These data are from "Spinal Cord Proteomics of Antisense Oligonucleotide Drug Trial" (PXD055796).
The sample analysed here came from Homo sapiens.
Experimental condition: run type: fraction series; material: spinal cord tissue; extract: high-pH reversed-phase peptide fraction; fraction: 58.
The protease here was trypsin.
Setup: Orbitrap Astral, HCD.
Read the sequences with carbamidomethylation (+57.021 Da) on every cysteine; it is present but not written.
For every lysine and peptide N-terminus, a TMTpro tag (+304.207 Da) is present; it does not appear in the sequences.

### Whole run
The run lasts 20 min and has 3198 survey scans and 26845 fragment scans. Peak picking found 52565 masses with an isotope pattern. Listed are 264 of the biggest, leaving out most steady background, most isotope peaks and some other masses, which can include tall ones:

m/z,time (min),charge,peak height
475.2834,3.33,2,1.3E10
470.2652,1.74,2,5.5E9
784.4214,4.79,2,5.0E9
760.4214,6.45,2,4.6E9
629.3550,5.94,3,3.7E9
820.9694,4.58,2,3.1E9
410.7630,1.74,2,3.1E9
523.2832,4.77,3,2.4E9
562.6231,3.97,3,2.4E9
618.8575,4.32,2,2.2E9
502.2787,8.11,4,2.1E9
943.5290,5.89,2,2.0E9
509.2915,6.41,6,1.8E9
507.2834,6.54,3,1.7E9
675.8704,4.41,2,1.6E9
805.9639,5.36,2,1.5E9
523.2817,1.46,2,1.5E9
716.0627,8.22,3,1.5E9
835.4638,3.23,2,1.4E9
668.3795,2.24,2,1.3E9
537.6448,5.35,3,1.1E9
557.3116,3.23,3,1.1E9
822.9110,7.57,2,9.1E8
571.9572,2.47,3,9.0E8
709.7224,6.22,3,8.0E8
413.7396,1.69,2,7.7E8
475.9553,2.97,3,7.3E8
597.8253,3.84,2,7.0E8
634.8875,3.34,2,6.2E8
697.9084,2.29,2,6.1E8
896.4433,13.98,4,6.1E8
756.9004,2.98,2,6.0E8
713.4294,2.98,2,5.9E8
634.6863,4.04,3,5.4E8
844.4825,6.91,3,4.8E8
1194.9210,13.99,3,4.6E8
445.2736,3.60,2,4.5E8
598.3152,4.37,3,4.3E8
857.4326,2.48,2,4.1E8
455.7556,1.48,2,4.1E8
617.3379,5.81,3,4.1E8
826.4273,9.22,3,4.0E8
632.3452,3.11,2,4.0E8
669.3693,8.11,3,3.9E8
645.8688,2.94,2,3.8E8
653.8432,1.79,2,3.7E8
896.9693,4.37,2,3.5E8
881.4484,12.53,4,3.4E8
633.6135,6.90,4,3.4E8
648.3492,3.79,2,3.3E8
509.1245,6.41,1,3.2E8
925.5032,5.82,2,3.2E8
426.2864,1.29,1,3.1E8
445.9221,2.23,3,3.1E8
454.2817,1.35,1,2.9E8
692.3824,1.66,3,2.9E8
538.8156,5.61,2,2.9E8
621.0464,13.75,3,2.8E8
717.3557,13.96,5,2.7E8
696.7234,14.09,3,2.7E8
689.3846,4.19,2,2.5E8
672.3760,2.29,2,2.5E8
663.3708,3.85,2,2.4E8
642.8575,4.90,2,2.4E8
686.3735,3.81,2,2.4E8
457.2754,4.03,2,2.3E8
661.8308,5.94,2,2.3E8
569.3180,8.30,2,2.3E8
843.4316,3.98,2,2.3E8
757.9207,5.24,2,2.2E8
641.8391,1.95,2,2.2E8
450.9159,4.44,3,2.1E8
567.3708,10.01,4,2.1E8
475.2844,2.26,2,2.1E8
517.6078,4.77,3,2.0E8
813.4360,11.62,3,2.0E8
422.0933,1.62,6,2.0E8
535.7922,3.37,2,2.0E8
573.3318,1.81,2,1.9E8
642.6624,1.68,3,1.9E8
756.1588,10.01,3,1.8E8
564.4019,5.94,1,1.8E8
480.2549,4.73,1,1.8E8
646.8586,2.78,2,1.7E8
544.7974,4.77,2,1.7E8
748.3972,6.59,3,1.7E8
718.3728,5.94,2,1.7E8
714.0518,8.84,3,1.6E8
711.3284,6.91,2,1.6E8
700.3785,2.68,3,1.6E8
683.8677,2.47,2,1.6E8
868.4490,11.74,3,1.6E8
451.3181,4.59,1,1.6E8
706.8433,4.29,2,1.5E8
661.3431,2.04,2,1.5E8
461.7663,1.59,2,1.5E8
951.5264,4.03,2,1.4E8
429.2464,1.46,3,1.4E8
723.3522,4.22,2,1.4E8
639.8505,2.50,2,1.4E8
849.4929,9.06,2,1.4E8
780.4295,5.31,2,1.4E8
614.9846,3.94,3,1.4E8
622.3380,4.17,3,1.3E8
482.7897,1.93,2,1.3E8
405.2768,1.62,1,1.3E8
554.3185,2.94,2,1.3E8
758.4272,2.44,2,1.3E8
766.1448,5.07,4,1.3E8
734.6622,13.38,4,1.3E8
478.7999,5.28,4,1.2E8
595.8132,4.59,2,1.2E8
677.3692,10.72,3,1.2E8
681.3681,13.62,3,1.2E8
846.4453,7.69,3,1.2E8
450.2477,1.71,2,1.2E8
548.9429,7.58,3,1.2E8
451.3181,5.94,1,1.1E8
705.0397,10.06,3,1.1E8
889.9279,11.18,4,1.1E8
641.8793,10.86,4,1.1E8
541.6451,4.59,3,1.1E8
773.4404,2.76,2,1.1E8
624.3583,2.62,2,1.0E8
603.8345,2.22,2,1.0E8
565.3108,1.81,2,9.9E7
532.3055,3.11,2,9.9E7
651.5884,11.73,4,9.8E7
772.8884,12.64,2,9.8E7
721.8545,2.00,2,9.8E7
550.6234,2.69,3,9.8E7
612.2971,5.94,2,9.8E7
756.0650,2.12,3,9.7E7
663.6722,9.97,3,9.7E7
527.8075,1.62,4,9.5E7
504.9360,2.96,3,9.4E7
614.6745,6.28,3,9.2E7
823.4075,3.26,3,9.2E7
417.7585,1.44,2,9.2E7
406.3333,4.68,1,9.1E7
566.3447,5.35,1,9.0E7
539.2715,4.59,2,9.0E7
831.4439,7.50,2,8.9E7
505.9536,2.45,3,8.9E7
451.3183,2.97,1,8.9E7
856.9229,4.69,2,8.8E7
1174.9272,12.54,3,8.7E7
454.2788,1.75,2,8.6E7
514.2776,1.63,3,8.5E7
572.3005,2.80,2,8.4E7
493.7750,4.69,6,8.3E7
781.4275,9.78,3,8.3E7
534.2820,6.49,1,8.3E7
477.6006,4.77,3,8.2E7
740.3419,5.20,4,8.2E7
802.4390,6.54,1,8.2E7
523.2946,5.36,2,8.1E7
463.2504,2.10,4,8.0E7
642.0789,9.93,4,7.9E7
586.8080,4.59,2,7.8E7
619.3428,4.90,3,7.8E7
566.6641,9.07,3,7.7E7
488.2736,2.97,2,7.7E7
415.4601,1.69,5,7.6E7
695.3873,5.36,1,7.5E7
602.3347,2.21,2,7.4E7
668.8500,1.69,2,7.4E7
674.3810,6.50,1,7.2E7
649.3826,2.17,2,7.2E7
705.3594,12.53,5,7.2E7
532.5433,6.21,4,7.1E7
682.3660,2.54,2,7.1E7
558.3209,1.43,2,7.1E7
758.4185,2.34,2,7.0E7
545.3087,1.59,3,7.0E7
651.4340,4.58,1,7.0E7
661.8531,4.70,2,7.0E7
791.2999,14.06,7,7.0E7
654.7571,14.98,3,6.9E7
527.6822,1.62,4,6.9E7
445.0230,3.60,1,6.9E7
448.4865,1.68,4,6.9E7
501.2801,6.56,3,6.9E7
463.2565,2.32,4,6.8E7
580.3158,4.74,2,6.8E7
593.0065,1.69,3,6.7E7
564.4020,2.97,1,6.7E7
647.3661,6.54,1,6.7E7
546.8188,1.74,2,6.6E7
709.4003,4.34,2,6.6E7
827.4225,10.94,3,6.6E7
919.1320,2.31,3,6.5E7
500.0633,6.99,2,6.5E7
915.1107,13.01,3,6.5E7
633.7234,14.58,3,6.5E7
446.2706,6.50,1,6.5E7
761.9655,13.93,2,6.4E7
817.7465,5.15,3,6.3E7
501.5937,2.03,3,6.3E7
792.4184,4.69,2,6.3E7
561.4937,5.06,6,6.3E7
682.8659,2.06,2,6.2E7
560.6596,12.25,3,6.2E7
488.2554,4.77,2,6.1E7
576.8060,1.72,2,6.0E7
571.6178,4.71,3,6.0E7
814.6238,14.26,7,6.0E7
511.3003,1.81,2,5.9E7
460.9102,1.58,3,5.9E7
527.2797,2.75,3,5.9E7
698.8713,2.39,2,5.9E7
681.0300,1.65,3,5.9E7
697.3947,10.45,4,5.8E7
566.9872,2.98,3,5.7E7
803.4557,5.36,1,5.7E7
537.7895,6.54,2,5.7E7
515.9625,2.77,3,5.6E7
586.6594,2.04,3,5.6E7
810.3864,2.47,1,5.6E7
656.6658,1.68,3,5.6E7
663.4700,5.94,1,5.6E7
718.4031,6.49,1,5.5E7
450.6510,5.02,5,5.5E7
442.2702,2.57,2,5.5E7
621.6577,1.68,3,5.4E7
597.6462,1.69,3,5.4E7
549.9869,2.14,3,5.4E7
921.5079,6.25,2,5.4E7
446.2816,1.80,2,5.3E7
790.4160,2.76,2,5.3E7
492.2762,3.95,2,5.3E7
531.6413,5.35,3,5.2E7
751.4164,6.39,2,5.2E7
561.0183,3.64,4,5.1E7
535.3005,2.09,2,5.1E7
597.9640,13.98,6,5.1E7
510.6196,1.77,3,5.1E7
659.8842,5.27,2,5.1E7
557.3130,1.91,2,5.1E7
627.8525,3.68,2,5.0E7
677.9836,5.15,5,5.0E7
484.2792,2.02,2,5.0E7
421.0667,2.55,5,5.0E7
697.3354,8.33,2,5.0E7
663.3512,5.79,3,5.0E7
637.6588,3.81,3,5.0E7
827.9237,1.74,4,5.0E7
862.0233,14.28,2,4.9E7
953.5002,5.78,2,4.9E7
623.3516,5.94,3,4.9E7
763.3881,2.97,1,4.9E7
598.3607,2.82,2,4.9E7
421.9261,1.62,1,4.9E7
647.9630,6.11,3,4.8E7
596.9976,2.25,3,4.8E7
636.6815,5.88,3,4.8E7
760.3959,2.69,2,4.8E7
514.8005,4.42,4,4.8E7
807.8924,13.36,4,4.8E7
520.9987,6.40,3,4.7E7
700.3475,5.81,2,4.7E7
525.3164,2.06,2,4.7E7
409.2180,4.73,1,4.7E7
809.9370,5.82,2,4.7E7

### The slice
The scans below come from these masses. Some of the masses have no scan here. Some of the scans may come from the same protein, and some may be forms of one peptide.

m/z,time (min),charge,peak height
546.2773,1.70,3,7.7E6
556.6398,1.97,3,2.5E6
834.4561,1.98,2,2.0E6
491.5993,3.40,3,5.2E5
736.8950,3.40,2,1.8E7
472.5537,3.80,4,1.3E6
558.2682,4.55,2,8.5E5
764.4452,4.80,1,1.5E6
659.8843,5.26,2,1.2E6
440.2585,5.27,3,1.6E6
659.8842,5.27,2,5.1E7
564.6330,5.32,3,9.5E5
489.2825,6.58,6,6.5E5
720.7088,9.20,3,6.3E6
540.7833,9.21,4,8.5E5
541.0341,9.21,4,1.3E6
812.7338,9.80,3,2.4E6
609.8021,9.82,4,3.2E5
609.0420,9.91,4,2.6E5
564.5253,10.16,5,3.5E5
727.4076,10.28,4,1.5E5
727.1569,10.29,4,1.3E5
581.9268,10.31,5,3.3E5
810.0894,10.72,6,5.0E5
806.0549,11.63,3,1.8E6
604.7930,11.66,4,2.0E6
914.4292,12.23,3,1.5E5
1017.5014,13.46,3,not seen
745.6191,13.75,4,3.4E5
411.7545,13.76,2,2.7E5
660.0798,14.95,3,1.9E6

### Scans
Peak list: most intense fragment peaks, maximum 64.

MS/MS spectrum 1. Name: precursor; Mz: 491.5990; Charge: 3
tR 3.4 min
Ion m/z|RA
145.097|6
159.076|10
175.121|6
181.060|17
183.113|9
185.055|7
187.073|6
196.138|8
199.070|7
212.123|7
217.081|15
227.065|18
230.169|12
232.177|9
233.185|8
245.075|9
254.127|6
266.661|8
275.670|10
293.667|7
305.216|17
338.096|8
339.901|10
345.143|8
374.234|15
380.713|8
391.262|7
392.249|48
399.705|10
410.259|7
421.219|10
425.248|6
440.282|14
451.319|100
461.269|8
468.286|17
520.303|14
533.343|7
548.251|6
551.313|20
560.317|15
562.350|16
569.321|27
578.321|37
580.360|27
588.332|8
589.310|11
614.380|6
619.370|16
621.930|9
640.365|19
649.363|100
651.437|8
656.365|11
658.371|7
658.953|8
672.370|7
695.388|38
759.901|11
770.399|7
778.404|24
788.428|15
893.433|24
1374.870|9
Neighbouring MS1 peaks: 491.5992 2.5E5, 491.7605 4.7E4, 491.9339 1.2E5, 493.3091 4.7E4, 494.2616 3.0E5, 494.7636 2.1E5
Possible identities: {"SWAEDEK": 0.98}
Source protein: Laminin subunit beta-2 (LAMB2, P55268)
Annotation:
mz,ion
217.081,internal-ED-CO
227.065,internal-ED-H2O
245.075,internal-ED
305.216,cleaved tag
392.249,b(1)
451.319,y(1)
560.317,b(2)-H2O
562.350,y(2)-H2O
578.321,b(2)
580.360,y(2)
649.363,b(3)
695.388,y(3)
778.404,b(4)
893.433,b(5)

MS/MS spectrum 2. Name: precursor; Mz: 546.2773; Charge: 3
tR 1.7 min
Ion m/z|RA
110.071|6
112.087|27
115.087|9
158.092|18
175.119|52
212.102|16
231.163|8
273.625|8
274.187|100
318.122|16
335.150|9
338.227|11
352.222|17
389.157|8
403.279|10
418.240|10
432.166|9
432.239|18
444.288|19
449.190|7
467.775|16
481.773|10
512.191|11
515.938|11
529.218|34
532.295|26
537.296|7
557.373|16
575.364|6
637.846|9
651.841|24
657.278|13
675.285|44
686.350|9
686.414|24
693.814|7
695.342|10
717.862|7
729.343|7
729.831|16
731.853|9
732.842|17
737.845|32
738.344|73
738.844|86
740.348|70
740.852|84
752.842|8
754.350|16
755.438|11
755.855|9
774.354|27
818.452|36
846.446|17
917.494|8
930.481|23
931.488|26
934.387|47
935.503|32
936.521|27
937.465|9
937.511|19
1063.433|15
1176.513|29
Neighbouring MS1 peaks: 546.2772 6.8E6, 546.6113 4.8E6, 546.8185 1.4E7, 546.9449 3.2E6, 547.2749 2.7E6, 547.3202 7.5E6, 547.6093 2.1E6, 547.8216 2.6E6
Possible identities: {"RLECVEPNCR": 0.99}
Source protein: Ribosomal protein eL42-like (RPL36AL, Q969Q0) (or a close relative)
Annotation:
mz,ion
112.087,R-NH3 immonium
158.092,y(1)-NH3
175.119,y(1)
231.163,b(1)++
273.625,y(4)++
318.122,y(2)-NH3
335.150,y(2)
352.222,b(3)++
432.166,y(3)-NH3
432.239,b(4)++
449.190,y(3)
481.773,b(5)++
529.218,y(4)-NH3
537.296,b(6)-H2O++
557.373,b(2)-NH3
651.841,b(8)++
657.278,y(5)-H2O
675.285,y(5)
686.414,b(3)-NH3
731.853,b(9)++
774.354,y(6)
846.446,b(4)-NH3
934.387,y(7)
1063.433,y(8)
1176.513,y(9)

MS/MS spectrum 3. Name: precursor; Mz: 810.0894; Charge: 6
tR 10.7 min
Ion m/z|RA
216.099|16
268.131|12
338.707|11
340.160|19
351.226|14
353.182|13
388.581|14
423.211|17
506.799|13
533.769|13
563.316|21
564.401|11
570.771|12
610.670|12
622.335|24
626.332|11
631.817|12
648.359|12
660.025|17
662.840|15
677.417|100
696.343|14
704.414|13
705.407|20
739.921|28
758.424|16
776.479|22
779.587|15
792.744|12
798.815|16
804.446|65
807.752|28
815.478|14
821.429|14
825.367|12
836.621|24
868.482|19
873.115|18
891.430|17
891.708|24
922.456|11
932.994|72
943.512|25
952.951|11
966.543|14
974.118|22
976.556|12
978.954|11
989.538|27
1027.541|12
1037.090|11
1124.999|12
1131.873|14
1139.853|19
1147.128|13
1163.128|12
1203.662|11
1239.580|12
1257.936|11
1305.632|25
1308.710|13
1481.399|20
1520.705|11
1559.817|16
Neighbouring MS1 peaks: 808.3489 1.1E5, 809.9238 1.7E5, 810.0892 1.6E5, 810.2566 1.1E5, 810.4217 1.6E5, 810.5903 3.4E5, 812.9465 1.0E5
Possible identities: {"KQQGLEDAEQELLSDDASSVSQIQSQTQSPQNVPEK with an M+1 precursor": 0.75, "KQQGLEDAEQELLSDDASSVSQIQSQTQSPQN[+0.9840]VPEK": 0.10}
The 1 Da shift has two readings: isotope or deamidation.
Source protein: Gamma-adducin (ADD3, Q9UEY8)
Annotation (top candidate):
mz,ion
340.160,internal-PQN
677.417,y(3)
704.414,b(7)++
739.921,b(8)++
776.479,y(4)
804.446,b(9)++
868.482,b(10)++
932.994,b(11)++
989.538,b(12)++
1037.090,b(13)-H2O++
1147.128,b(15)++
1559.817,y(11)

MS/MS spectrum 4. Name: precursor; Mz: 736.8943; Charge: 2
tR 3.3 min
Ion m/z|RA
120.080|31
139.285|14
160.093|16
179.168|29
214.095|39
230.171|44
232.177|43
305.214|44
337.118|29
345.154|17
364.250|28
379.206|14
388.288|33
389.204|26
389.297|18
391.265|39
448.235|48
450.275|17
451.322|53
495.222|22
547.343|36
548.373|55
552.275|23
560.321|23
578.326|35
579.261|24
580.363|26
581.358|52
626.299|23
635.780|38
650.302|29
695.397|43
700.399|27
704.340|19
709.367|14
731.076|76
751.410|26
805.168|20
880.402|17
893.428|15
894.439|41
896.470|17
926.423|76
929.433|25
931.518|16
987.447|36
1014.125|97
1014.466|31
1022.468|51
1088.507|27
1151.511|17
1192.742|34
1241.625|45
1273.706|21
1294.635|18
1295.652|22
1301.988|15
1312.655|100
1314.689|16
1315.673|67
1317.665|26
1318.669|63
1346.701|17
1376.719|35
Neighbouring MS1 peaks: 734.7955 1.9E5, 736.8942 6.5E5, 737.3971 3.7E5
The same neutral mass as scan 1, in a different charge state and at about the same time. The peaks in common include scan 1's b(2), b(5), y(1), y(2) and y(3).
Possible identities: {"SWAEDEK": 0.90}
Source protein: Laminin subunit beta-2 (LAMB2, P55268)
Annotation:
mz,ion
305.214,cleaved tag
364.250,a(1)
448.235,y(5)++
451.322,y(1)
560.321,b(2)-H2O
578.326,b(2)
580.363,y(2)
695.397,y(3)
893.428,b(5)
1022.468,b(6)

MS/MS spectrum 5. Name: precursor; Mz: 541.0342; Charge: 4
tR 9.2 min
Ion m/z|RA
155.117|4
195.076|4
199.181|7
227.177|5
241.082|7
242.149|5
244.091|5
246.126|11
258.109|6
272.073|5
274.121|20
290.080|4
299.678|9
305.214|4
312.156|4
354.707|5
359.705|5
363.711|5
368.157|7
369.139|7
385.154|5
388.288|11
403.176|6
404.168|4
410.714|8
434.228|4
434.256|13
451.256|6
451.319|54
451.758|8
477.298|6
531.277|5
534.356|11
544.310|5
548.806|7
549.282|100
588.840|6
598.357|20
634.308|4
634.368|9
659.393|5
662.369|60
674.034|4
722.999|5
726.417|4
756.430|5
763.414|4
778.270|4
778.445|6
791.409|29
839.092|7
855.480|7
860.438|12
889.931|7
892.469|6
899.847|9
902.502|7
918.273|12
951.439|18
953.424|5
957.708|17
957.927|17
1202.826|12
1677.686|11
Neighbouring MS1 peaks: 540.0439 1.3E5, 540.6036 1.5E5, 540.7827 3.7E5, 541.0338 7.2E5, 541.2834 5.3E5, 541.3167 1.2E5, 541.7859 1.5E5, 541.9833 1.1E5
Possible identities: {"EDLECLIQEQM[+15.9949]K with an M+1 precursor": 0.99}
Source protein: Gamma-adducin (ADD3, Q9UEY8)
Annotation:
mz,ion
199.181,internal-LI-CO
227.177,internal-LI
242.149,internal-IQ
246.126,internal-CL-CO
258.109,internal-QE
274.121,internal-CL
290.080,internal-EC
299.678,y(2)++
305.214,cleaved tag
363.711,y(3)++
434.256,b(1)
451.319,y(1)
531.277,b(2)-H2O
534.356,y(2)-CH4SO
548.806,y(6)++
549.282,b(2)
598.357,y(2)
634.368,a(3)
662.369,b(3)
726.417,y(3)
763.414,a(4)
791.409,b(4)
951.439,b(5)

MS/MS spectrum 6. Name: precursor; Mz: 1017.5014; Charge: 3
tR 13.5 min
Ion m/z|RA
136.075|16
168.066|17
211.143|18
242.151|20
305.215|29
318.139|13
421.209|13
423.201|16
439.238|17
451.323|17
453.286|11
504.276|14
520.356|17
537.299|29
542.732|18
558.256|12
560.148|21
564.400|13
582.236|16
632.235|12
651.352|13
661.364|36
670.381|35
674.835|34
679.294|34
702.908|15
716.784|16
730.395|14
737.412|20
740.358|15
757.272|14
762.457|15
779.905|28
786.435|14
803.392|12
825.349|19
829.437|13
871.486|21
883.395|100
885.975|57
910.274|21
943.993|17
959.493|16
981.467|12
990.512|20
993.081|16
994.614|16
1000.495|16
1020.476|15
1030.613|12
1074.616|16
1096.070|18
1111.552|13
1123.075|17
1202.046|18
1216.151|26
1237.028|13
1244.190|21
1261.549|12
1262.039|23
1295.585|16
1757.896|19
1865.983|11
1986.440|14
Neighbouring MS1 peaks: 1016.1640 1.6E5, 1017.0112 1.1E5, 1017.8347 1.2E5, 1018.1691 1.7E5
Possible identities: {"DHLPPPEEEPLVLM[+15.9949]CGPPPMIQYA": 0.35, "DHLPPPEEEPLVLMCGPPPM[+15.9949]IQYA": 0.15}
Localization is not certain.
Source protein: NADH-cytochrome b5 reductase 3 (CYB5R3, P00387), if the peptide is right
Annotation (top candidate):
mz,ion
136.075,Y immonium
305.215,cleaved tag
670.381,b(3)
674.835,b(9)++
779.905,b(11)++
829.437,b(12)++
885.975,b(13)++
959.493,b(14)++

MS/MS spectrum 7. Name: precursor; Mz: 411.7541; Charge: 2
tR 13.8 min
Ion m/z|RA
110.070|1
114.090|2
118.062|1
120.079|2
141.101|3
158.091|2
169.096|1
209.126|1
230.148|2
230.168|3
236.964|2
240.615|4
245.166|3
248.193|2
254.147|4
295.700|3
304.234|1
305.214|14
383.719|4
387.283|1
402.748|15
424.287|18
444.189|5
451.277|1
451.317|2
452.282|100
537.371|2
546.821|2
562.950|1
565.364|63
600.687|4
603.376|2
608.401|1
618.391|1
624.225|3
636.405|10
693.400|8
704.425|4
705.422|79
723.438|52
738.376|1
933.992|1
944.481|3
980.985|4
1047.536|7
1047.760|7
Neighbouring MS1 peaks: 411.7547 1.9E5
Possible identities: none found

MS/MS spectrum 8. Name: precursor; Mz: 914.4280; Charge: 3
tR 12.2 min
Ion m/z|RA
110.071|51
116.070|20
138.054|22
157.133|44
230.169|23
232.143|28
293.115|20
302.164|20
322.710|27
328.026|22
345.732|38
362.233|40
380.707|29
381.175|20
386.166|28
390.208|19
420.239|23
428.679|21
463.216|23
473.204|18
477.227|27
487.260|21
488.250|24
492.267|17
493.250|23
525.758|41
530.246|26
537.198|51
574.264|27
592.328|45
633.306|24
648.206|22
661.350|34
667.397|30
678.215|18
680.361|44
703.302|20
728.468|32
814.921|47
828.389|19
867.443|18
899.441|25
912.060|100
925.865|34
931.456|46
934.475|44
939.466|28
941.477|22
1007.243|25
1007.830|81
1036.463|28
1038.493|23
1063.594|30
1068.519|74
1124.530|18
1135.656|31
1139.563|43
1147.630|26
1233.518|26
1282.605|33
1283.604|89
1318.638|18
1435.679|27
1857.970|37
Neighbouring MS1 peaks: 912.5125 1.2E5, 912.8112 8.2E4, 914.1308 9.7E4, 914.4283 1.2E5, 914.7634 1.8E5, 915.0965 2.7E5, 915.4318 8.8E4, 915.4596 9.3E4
Possible identities: {"DTASPYEM[+15.9949]MLPSEAGFAEYVGR": 0.60, "DTASPYEMM[+15.9949]LPSEAGFAEYVGR": 0.30}
Localization is not certain.
Source protein: Thiosulfate sulfurtransferase (TST, Q16762)
Annotation (top candidate):
mz,ion
232.143,y(2)
420.239,b(1)
592.328,b(3)
661.350,b(4)-H2O
828.389,y(15)-H2O++
939.466,b(6)
1068.519,b(7)
1282.605,y(12)

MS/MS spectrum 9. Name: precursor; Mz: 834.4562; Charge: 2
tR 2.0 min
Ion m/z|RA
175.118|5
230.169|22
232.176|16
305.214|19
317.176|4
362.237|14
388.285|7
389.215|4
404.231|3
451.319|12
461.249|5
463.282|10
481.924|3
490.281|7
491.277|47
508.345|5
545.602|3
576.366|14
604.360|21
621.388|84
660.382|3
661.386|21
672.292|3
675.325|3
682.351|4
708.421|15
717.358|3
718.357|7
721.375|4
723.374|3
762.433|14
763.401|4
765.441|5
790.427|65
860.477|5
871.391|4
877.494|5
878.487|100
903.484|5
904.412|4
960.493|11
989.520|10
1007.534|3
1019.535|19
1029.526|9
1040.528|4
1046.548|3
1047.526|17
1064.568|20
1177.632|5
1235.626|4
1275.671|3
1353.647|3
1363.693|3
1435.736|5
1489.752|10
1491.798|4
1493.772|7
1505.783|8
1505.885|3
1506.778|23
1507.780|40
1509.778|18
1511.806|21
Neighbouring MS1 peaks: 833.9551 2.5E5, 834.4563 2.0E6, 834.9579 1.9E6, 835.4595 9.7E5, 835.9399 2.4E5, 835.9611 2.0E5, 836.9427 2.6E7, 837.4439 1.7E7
Possible identities: {"GEIGEP[+15.9949]GSP[+15.9949]GK": 0.90}
Source protein: Collagen alpha-1(XXVIII) chain (COL28A1, Q2UY09)
Annotation:
mz,ion
305.214,cleaved tag
362.237,b(1)
451.319,y(1)
463.282,a(2)
491.277,b(2)
508.345,y(2)
576.366,a(3)
604.360,b(3)
621.388,y(3)
661.386,b(4)
708.421,y(4)
762.433,a(5)
765.441,y(5)
790.427,b(5)
860.477,y(6)-H2O
878.487,y(6)
903.484,b(6)
960.493,b(7)
989.520,y(7)-H2O
1007.534,y(7)
1019.535,a(8)
1029.526,b(8)-H2O
1046.548,y(8)-H2O
1047.526,b(8)
1064.568,y(8)
1177.632,y(9)

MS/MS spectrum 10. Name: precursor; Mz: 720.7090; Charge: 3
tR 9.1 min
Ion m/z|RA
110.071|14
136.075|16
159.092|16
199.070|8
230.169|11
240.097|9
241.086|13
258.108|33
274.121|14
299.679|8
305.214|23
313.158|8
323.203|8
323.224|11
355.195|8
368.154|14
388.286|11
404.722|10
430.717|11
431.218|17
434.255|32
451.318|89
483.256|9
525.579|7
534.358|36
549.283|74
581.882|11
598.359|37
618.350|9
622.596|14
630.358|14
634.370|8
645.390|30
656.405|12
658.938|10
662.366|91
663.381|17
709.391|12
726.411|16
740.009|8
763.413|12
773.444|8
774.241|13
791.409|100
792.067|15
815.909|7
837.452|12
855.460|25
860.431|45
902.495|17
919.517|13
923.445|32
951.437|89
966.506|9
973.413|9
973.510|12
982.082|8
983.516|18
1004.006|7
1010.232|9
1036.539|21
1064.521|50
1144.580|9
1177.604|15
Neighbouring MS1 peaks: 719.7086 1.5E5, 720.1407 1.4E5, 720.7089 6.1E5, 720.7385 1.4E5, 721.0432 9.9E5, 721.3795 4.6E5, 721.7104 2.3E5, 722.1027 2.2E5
Possible identities: {"EDLECLIQEQM[+15.9949]K": 0.99}
Source protein: Gamma-adducin (ADD3, Q9UEY8)
Annotation:
mz,ion
240.097,internal-QE-H2O
258.108,internal-QE
274.121,internal-CL
299.679,y(2)++
305.214,cleaved tag
355.195,y(3)-NH3++
434.255,b(1)
451.318,y(1)
483.256,y(5)-H2O++
534.358,y(2)-CH4SO
549.283,b(2)
598.359,y(2)
634.370,a(3)
662.366,b(3)
709.391,y(3)-NH3
726.411,y(3)
763.413,a(4)
791.409,b(4)
855.460,y(4)
919.517,y(5)-CH4SO
923.445,a(5)
951.437,b(5)
983.516,y(5)
1064.521,b(6)
1177.604,b(7)

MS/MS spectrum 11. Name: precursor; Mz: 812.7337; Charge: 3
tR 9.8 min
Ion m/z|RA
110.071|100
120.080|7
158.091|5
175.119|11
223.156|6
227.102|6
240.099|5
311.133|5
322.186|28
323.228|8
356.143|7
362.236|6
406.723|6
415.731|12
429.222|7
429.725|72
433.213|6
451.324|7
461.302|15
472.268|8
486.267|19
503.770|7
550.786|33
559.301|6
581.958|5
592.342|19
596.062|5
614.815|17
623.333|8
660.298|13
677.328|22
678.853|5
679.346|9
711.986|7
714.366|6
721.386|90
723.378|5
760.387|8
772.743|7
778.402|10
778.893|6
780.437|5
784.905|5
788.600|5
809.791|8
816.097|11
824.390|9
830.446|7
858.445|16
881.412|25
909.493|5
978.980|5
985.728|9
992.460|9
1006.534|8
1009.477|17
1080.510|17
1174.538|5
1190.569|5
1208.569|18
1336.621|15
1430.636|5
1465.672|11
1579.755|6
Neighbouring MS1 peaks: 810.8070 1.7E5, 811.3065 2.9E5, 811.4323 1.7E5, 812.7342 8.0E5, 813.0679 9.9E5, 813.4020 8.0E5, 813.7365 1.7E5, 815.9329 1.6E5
Possible identities: {"GVMEHLEQQAQGFPEEFR": 0.99}
Source protein: Spectrin beta chain, erythrocytic (SPTB, P11277)
Annotation:
mz,ion
110.071,H immonium
120.080,F immonium
158.091,y(1)-NH3
175.119,y(1)
227.102,internal-PE
322.186,y(2)
356.143,internal-PEE
362.236,b(1)
429.725,b(5)++
433.213,y(3)-H2O
461.302,b(2)
486.267,b(6)++
550.786,b(7)++
592.342,b(3)
614.815,b(8)++
660.298,y(5)-NH3
677.328,y(5)
678.853,b(9)++
714.366,b(10)++
721.386,b(4)
778.402,b(11)++
824.390,y(6)
830.446,a(5)
858.445,b(5)
881.412,y(7)
992.460,y(8)-NH3
1009.477,y(8)
1080.510,y(9)
1190.569,y(10)-H2O
1208.569,y(10)
1336.621,y(11)
1465.672,y(12)

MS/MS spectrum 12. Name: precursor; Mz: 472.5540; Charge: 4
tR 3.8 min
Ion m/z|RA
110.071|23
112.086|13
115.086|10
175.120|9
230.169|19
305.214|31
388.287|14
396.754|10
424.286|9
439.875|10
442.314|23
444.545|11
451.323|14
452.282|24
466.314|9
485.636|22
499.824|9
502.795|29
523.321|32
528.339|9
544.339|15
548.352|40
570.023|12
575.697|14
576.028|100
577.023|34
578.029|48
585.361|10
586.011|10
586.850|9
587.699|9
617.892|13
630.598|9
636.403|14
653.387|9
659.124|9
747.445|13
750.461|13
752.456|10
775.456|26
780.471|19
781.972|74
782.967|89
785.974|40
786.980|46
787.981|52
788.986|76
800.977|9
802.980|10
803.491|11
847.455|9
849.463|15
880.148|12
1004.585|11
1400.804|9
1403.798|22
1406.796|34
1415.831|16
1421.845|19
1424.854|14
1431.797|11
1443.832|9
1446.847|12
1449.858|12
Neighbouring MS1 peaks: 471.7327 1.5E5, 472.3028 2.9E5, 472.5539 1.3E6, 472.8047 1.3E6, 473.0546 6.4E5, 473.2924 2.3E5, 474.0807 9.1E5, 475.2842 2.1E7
Possible identities: {"FAIRPDKK": 0.99}
Source protein: NADH-cytochrome b5 reductase 3 (CYB5R3, P00387)
Annotation:
mz,ion
112.086,R-NH3 immonium
305.214,cleaved tag
396.754,b(4)++
424.286,a(1)
442.314,y(2)++
451.323,y(1)
452.282,b(1)
499.824,y(3)++
502.795,b(6)++
523.321,b(2)
548.352,y(4)++
617.892,y(5)-NH3++
636.403,b(3)
1004.585,b(6)

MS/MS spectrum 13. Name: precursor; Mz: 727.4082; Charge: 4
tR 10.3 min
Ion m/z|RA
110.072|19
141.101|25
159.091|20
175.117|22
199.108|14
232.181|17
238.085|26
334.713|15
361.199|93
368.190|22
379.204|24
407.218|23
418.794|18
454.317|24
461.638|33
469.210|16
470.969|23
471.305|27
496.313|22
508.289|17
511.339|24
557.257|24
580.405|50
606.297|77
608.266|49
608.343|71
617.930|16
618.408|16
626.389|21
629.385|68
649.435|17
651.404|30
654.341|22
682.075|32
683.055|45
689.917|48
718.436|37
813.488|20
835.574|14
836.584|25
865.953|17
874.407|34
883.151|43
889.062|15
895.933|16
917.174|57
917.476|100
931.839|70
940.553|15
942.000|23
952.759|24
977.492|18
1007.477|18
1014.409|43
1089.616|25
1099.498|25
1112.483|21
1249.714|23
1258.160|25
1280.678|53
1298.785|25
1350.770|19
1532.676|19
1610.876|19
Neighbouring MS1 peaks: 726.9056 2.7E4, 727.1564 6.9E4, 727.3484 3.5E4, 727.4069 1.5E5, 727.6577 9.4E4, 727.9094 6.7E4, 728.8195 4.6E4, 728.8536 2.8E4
Possible identities: {"KVPLLHNFHSFLYQPDWR with an M+1 precursor": 0.35}
Source protein: Squalene synthase (FDFT1, P37268), if the peptide is right
Annotation:
mz,ion
110.072,H immonium
159.091,W immonium
175.117,y(1)
361.199,y(2)
418.794,b(2)++
470.969,b(7)+++
471.305,b(7)+++ M+1
580.405,b(5)++
606.297,y(9)++
836.584,b(2)
977.492,y(7)

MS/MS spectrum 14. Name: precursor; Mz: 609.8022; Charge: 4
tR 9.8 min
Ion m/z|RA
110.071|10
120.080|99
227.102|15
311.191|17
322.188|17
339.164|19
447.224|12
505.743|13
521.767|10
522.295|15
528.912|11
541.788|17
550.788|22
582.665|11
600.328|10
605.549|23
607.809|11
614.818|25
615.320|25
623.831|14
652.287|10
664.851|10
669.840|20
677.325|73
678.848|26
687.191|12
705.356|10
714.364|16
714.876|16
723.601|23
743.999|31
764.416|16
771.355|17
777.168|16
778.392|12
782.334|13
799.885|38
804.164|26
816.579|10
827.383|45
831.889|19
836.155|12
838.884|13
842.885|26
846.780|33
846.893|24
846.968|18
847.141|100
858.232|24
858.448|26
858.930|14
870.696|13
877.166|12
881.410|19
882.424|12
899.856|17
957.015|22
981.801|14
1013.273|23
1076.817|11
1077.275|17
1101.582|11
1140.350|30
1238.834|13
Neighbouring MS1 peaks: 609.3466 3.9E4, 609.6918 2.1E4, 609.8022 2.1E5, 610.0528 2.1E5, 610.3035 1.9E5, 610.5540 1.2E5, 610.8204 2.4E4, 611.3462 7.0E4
The same neutral mass as scan 11, at another charge and at about the same time. The peaks in common include that scan's b(7)++, b(8)++, b(9)++, b(10)++, b(11)++, y(2), y(5) and y(7).
Possible identities: {"GVMEHLEQQAQGFPEEFR": 0.90}
Source protein: Spectrin beta chain, erythrocytic (SPTB, P11277)
Annotation:
mz,ion
110.071,H immonium
120.080,F immonium
322.188,y(2)
339.164,y(5)++
541.788,b(7)-H2O++
550.788,b(7)++
605.549,prec-NH3++++
614.818,b(8)++
615.320,b(8)++ M+1
669.840,b(9)-H2O++
677.325,y(5)
678.848,b(9)++
705.356,b(10)-H2O++
714.364,b(10)++
778.392,b(11)++
858.448,b(5)
881.410,y(7)

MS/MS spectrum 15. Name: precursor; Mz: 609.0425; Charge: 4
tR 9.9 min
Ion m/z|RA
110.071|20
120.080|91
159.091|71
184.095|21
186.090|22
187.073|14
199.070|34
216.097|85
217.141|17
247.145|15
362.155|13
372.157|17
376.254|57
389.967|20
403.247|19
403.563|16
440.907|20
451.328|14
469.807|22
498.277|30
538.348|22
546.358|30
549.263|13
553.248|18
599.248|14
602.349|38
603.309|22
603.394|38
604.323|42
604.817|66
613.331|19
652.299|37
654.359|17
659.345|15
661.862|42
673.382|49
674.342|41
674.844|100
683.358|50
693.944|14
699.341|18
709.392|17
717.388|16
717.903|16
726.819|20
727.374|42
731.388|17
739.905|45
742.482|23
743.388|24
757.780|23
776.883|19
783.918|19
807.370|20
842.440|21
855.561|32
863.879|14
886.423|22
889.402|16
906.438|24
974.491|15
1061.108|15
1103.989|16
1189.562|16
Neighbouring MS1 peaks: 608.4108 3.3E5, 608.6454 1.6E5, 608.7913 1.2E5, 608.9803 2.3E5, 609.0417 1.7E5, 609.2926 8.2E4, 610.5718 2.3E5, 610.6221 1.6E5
Possible identities: {"APEAWDYGQGFVNEEM[+15.9949]IR with an M+1 precursor": 0.85}
Source protein: NADH-cytochrome b5 reductase 3 (CYB5R3, P00387)
Annotation:
mz,ion
120.080,F immonium
159.091,W immonium
376.254,b(1)
599.248,internal-PEAWD
602.349,b(3)
673.382,b(4)
807.370,y(6)
842.440,y(7)-CH4SO
889.402,y(7)-NH3
906.438,y(7)
974.491,b(6)

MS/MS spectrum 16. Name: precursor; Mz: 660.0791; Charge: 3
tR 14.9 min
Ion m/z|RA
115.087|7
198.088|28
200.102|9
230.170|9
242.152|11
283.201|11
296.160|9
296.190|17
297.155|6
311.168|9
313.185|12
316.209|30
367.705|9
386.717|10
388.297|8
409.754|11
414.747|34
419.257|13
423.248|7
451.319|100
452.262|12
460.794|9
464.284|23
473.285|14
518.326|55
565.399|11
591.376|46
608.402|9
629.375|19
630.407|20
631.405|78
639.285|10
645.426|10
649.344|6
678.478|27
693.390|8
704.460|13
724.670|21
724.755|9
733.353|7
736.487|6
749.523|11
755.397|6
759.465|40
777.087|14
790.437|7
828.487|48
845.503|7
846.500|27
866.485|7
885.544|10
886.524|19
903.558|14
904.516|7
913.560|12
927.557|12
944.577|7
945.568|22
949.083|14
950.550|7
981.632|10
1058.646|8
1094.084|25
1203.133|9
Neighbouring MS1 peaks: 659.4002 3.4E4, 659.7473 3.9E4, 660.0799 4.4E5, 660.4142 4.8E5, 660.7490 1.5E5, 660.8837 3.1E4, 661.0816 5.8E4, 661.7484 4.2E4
Possible identities: {"NVIQSVLQAIR[+0.9840]K": 0.90}
Source protein: Cytoplasmic FMR1-interacting protein 1 (CYFIP1, Q7L576)
Annotation:
mz,ion
200.102,internal-QA
242.152,internal-IQ
296.190,y(2)-NH3++
313.185,internal-LQA
419.257,b(1)
451.319,y(1)
460.794,y(5)++
518.326,b(2)
591.376,y(2)-NH3
608.402,y(2)
631.405,b(3)
704.460,y(3)-NH3
759.465,b(4)
828.487,b(5)-H2O
846.500,b(5)
903.558,y(5)-NH3
927.557,b(6)-H2O
945.568,b(6)
1058.646,b(7)

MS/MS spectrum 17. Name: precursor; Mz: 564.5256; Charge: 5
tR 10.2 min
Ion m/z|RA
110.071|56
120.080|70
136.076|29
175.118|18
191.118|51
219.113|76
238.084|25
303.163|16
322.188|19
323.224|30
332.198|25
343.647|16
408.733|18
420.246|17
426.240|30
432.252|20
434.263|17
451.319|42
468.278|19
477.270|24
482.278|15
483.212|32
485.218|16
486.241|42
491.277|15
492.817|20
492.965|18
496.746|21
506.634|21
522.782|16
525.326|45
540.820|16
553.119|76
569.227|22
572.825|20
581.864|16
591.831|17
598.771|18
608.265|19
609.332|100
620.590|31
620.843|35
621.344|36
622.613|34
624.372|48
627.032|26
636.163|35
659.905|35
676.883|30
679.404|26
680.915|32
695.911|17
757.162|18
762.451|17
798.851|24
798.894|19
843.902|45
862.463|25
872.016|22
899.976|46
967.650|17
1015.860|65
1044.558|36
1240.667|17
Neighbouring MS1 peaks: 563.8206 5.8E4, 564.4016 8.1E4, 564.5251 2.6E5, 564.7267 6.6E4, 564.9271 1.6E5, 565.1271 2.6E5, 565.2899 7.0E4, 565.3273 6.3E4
Possible identities: {"FALPSPQHILGLPVGQHIYLSAR": 0.90}
Source protein: NADH-cytochrome b5 reductase 3 (CYB5R3, P00387)
Annotation:
mz,ion
110.071,H immonium
120.080,F immonium
136.076,Y immonium
175.118,y(1)
477.270,internal-IYLS
522.782,y(9)++
591.831,b(8)++
609.332,y(5)
620.843,y(11)++
621.344,y(11)++ M+1
695.911,b(10)-H2O++
1044.558,y(9)
1240.667,y(11)

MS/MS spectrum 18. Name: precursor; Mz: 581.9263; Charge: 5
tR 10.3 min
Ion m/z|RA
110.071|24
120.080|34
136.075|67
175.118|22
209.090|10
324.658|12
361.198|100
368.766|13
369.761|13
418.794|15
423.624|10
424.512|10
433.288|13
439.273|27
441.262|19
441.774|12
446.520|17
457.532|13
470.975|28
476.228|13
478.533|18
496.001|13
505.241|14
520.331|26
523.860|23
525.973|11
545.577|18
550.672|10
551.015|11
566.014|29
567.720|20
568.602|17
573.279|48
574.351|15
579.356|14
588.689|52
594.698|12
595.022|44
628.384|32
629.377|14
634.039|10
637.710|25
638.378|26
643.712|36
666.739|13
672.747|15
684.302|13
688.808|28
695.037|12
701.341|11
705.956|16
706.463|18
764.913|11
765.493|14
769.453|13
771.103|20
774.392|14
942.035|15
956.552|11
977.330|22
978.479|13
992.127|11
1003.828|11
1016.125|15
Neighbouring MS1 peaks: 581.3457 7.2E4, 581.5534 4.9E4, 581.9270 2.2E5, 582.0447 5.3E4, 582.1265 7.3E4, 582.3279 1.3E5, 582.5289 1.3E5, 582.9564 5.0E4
Possible identities: {"KVPLLHNFHSFLYQPDWR": 0.99}
Source protein: Squalene synthase (FDFT1, P37268)
Annotation:
mz,ion
110.071,H immonium
120.080,F immonium
136.075,Y immonium
175.118,y(1)
361.198,y(2)
418.794,b(2)++
470.975,b(7)+++
476.228,y(3)
523.860,b(4)++
573.279,y(4)
594.698,b(10)+++
643.712,b(11)+++
684.302,y(5)-NH3
701.341,y(5)
705.956,b(7)++
706.463,b(7)++ M+1
956.552,b(11)-NH3++
978.479,y(15)-NH3++

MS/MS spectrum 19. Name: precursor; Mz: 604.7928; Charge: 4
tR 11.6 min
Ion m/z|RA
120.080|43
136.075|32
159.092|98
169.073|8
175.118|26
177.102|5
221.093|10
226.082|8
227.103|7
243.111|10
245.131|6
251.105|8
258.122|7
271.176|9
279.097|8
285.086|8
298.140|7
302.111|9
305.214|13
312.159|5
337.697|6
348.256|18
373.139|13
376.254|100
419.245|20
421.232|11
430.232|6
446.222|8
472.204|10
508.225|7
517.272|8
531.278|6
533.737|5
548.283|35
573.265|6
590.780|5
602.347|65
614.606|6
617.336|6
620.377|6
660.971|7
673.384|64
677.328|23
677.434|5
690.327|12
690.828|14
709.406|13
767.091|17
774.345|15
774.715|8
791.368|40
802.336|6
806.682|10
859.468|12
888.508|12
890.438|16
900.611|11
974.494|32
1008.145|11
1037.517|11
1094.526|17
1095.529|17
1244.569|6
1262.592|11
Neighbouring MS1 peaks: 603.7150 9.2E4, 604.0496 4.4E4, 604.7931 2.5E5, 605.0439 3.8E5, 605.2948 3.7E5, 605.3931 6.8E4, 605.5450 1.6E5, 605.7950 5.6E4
Possible identities: {"APEAWDYGQGFVNEEMIR": 0.99}
Source protein: NADH-cytochrome b5 reductase 3 (CYB5R3, P00387)
Annotation:
mz,ion
120.080,F immonium
136.075,Y immonium
159.092,W immonium
175.118,y(1)
221.093,internal-YG
227.103,internal-PE
243.111,internal-GQG
245.131,internal-MI
251.105,internal-DY-CO
258.122,internal-AW
271.176,y(2)-NH3
279.097,internal-DY
298.140,internal-PEA
302.111,internal-WD
305.214,cleaved tag
348.256,a(1)
376.254,b(1)
419.245,y(3)
472.204,internal-VNEE
548.283,y(4)
602.347,b(3)
673.384,b(4)
677.328,y(5)
774.345,y(6)-NH3
791.368,y(6)
859.468,b(5)
890.438,y(7)
974.494,b(6)
1037.517,y(8)
1094.526,y(9)
1095.529,y(9) M+1
1262.592,y(11)-NH3

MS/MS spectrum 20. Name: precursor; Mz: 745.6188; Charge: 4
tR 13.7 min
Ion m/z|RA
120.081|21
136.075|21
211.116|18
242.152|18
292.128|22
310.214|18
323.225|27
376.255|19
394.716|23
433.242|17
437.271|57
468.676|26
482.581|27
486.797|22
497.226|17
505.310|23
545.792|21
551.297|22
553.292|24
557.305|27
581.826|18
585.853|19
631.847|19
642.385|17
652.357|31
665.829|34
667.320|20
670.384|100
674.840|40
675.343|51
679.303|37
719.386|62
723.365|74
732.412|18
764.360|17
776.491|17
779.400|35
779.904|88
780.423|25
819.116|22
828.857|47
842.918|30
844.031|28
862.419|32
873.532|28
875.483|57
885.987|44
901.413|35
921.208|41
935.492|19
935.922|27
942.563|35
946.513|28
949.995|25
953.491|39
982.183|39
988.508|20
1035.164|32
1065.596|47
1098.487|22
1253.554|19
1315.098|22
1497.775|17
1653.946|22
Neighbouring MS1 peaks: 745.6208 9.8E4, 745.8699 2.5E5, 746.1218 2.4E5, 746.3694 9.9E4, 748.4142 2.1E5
Possible identities: {"DHLPPPEEEPLVLMCGPPPM[+15.9949]IQY": 0.60, "DHLPPPEEEPLVLMCGPPP[+15.9949]MIQY": 0.15, "DHLPPPEEEPLVLMCGPP[+15.9949]PMIQY": 0.05}
Localization is not certain.
Source protein: NADH-cytochrome b5 reductase 3 (CYB5R3, P00387)
Annotation (top candidate):
mz,ion
136.075,Y immonium
292.128,y(2)-H2O
310.214,internal-PLV
545.792,b(7)++
557.305,b(2)
642.385,a(3)
665.829,b(9)-H2O++
667.320,y(5)
670.384,b(3)
674.840,b(9)++
675.343,b(9)++ M+1
723.365,b(10)++
764.360,y(6)
779.904,b(11)++
885.987,b(13)++
901.413,y(8)-NH3

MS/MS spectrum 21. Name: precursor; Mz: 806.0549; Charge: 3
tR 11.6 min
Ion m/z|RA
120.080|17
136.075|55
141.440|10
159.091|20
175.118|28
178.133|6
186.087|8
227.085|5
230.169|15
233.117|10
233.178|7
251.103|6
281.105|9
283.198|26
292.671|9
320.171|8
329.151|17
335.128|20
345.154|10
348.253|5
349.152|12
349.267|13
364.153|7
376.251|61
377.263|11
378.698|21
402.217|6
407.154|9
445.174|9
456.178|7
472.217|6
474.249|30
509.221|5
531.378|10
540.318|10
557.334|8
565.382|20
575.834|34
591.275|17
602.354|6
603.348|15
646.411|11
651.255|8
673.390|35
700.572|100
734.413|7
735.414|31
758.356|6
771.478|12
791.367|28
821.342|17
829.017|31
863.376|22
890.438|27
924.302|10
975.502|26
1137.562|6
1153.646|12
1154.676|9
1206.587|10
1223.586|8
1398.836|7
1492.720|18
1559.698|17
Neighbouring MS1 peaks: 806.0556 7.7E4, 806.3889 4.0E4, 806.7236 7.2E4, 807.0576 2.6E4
Same neutral mass as scan 19, in a different charge state and at about the same time. Shared peaks include that scan's b(1), b(3), b(4), y(1), y(6) and y(7).
Possible identities: {"APEAWDYGQGFVNEEMIR": 0.90}
Source protein: NADH-cytochrome b5 reductase 3 (CYB5R3, P00387)
Annotation:
mz,ion
120.080,F immonium
136.075,Y immonium
159.091,W immonium
175.118,y(1)
348.253,a(1)
349.152,internal-YGQ
376.251,b(1)
402.217,y(3)-NH3
602.354,b(3)
673.390,b(4)
791.367,y(6)
863.376,y(14)-H2O++
890.438,y(7)
1137.562,b(7)

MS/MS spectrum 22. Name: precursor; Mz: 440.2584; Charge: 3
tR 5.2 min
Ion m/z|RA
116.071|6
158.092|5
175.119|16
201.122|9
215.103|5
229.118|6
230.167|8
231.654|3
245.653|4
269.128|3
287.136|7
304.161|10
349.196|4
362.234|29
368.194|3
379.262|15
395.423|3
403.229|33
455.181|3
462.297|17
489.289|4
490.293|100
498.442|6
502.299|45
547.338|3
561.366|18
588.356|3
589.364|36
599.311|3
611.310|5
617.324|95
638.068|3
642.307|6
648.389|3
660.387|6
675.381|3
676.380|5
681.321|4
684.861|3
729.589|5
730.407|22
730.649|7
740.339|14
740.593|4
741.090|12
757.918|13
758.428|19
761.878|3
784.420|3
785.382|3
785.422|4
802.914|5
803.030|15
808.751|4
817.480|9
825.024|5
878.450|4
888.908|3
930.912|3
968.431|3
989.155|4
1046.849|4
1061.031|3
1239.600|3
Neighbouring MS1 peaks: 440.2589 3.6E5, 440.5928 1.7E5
Possible identities: {"GQVLDVVER": 0.99}
Source protein: Laminin subunit beta-2 (LAMB2, P55268)
Annotation:
mz,ion
158.092,y(1)-NH3
175.119,y(1)
201.122,internal-LD-CO
215.103,internal-DV
229.118,internal-LD
287.136,y(2)-NH3
304.161,y(2)
362.234,b(1)
403.229,y(3)
462.297,a(2)
490.293,b(2)
502.299,y(4)
561.366,a(3)
589.364,b(3)
599.311,y(5)-H2O
617.324,y(5)
730.407,y(6)
817.480,b(5)

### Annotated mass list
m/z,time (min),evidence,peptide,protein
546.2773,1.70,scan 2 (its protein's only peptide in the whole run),RLECVEPNCR,RPL36AL (or a close relative) (rests on one peptide)
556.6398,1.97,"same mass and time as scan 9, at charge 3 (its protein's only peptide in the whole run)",GEIGEP[+15.9949]GSP[+15.9949]GK,COL28A1 (rests on one peptide)
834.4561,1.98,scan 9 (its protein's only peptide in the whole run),GEIGEP[+15.9949]GSP[+15.9949]GK,COL28A1 (rests on one peptide)
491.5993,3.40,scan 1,SWAEDEK,LAMB2
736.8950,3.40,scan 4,SWAEDEK,LAMB2
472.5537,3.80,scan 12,FAIRPDKK,CYB5R3
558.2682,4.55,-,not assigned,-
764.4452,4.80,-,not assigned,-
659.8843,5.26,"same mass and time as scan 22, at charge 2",GQVLDVVER,LAMB2
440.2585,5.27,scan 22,GQVLDVVER,LAMB2
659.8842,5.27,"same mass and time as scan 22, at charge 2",GQVLDVVER,LAMB2
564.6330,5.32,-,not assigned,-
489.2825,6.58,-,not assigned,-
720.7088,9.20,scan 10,EDLECLIQEQM[+15.9949]K,ADD3
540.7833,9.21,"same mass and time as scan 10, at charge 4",EDLECLIQEQM[+15.9949]K,ADD3
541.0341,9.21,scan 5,EDLECLIQEQM[+15.9949]K with an M+1 precursor,ADD3
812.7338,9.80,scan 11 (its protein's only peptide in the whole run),GVMEHLEQQAQGFPEEFR,SPTB (rests on one peptide)
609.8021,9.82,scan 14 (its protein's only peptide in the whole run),GVMEHLEQQAQGFPEEFR,SPTB (rests on one peptide)
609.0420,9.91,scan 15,APEAWDYGQGFVNEEM[+15.9949]IR with an M+1 precursor,CYB5R3
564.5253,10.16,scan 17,FALPSPQHILGLPVGQHIYLSAR,CYB5R3
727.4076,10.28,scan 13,KVPLLHNFHSFLYQPDWR with an M+1 precursor (only a guess),"FDFT1, if the peptide is right"
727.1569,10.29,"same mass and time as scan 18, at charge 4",KVPLLHNFHSFLYQPDWR,FDFT1
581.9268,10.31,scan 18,KVPLLHNFHSFLYQPDWR,FDFT1
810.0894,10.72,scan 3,KQQGLEDAEQELLSDDASSVSQIQSQTQSPQNVPEK with an M+1 precursor (uncertain),ADD3
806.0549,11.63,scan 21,APEAWDYGQGFVNEEMIR,CYB5R3
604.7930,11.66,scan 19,APEAWDYGQGFVNEEMIR,CYB5R3
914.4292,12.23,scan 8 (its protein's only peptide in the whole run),DTASPYEM[+15.9949]MLPSEAGFAEYVGR (site uncertain),TST (rests on one peptide)
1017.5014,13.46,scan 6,DHLPPPEEEPLVLM[+15.9949]CGPPPMIQYA (only a guess),"CYB5R3, if the peptide is right"
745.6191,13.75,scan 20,DHLPPPEEEPLVLMCGPPPM[+15.9949]IQY (site uncertain),CYB5R3
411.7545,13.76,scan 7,not assigned,-
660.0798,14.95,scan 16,NVIQSVLQAIR[+0.9840]K,CYFIP1

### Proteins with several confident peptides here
- Scans 1, 4 and 22: 2 peptides of Laminin subunit beta-2 (LAMB2, P55268). These scans cover residues 576-584 and 1595-1601 of its 1798 residues.
- Scans 3, 5 and 10: 2 peptides of Gamma-adducin (ADD3, Q9UEY8). These scans cover residues 69-80 and 572-607 of its 706 residues.
- Scans 12, 15, 17, 19, 20 and 21: 4 peptides of NADH-cytochrome b5 reductase 3 (CYB5R3, P00387). These scans cover residues 62-84, 157-164 and 242-282 of its 301 residues. Scan 6 may belong here too.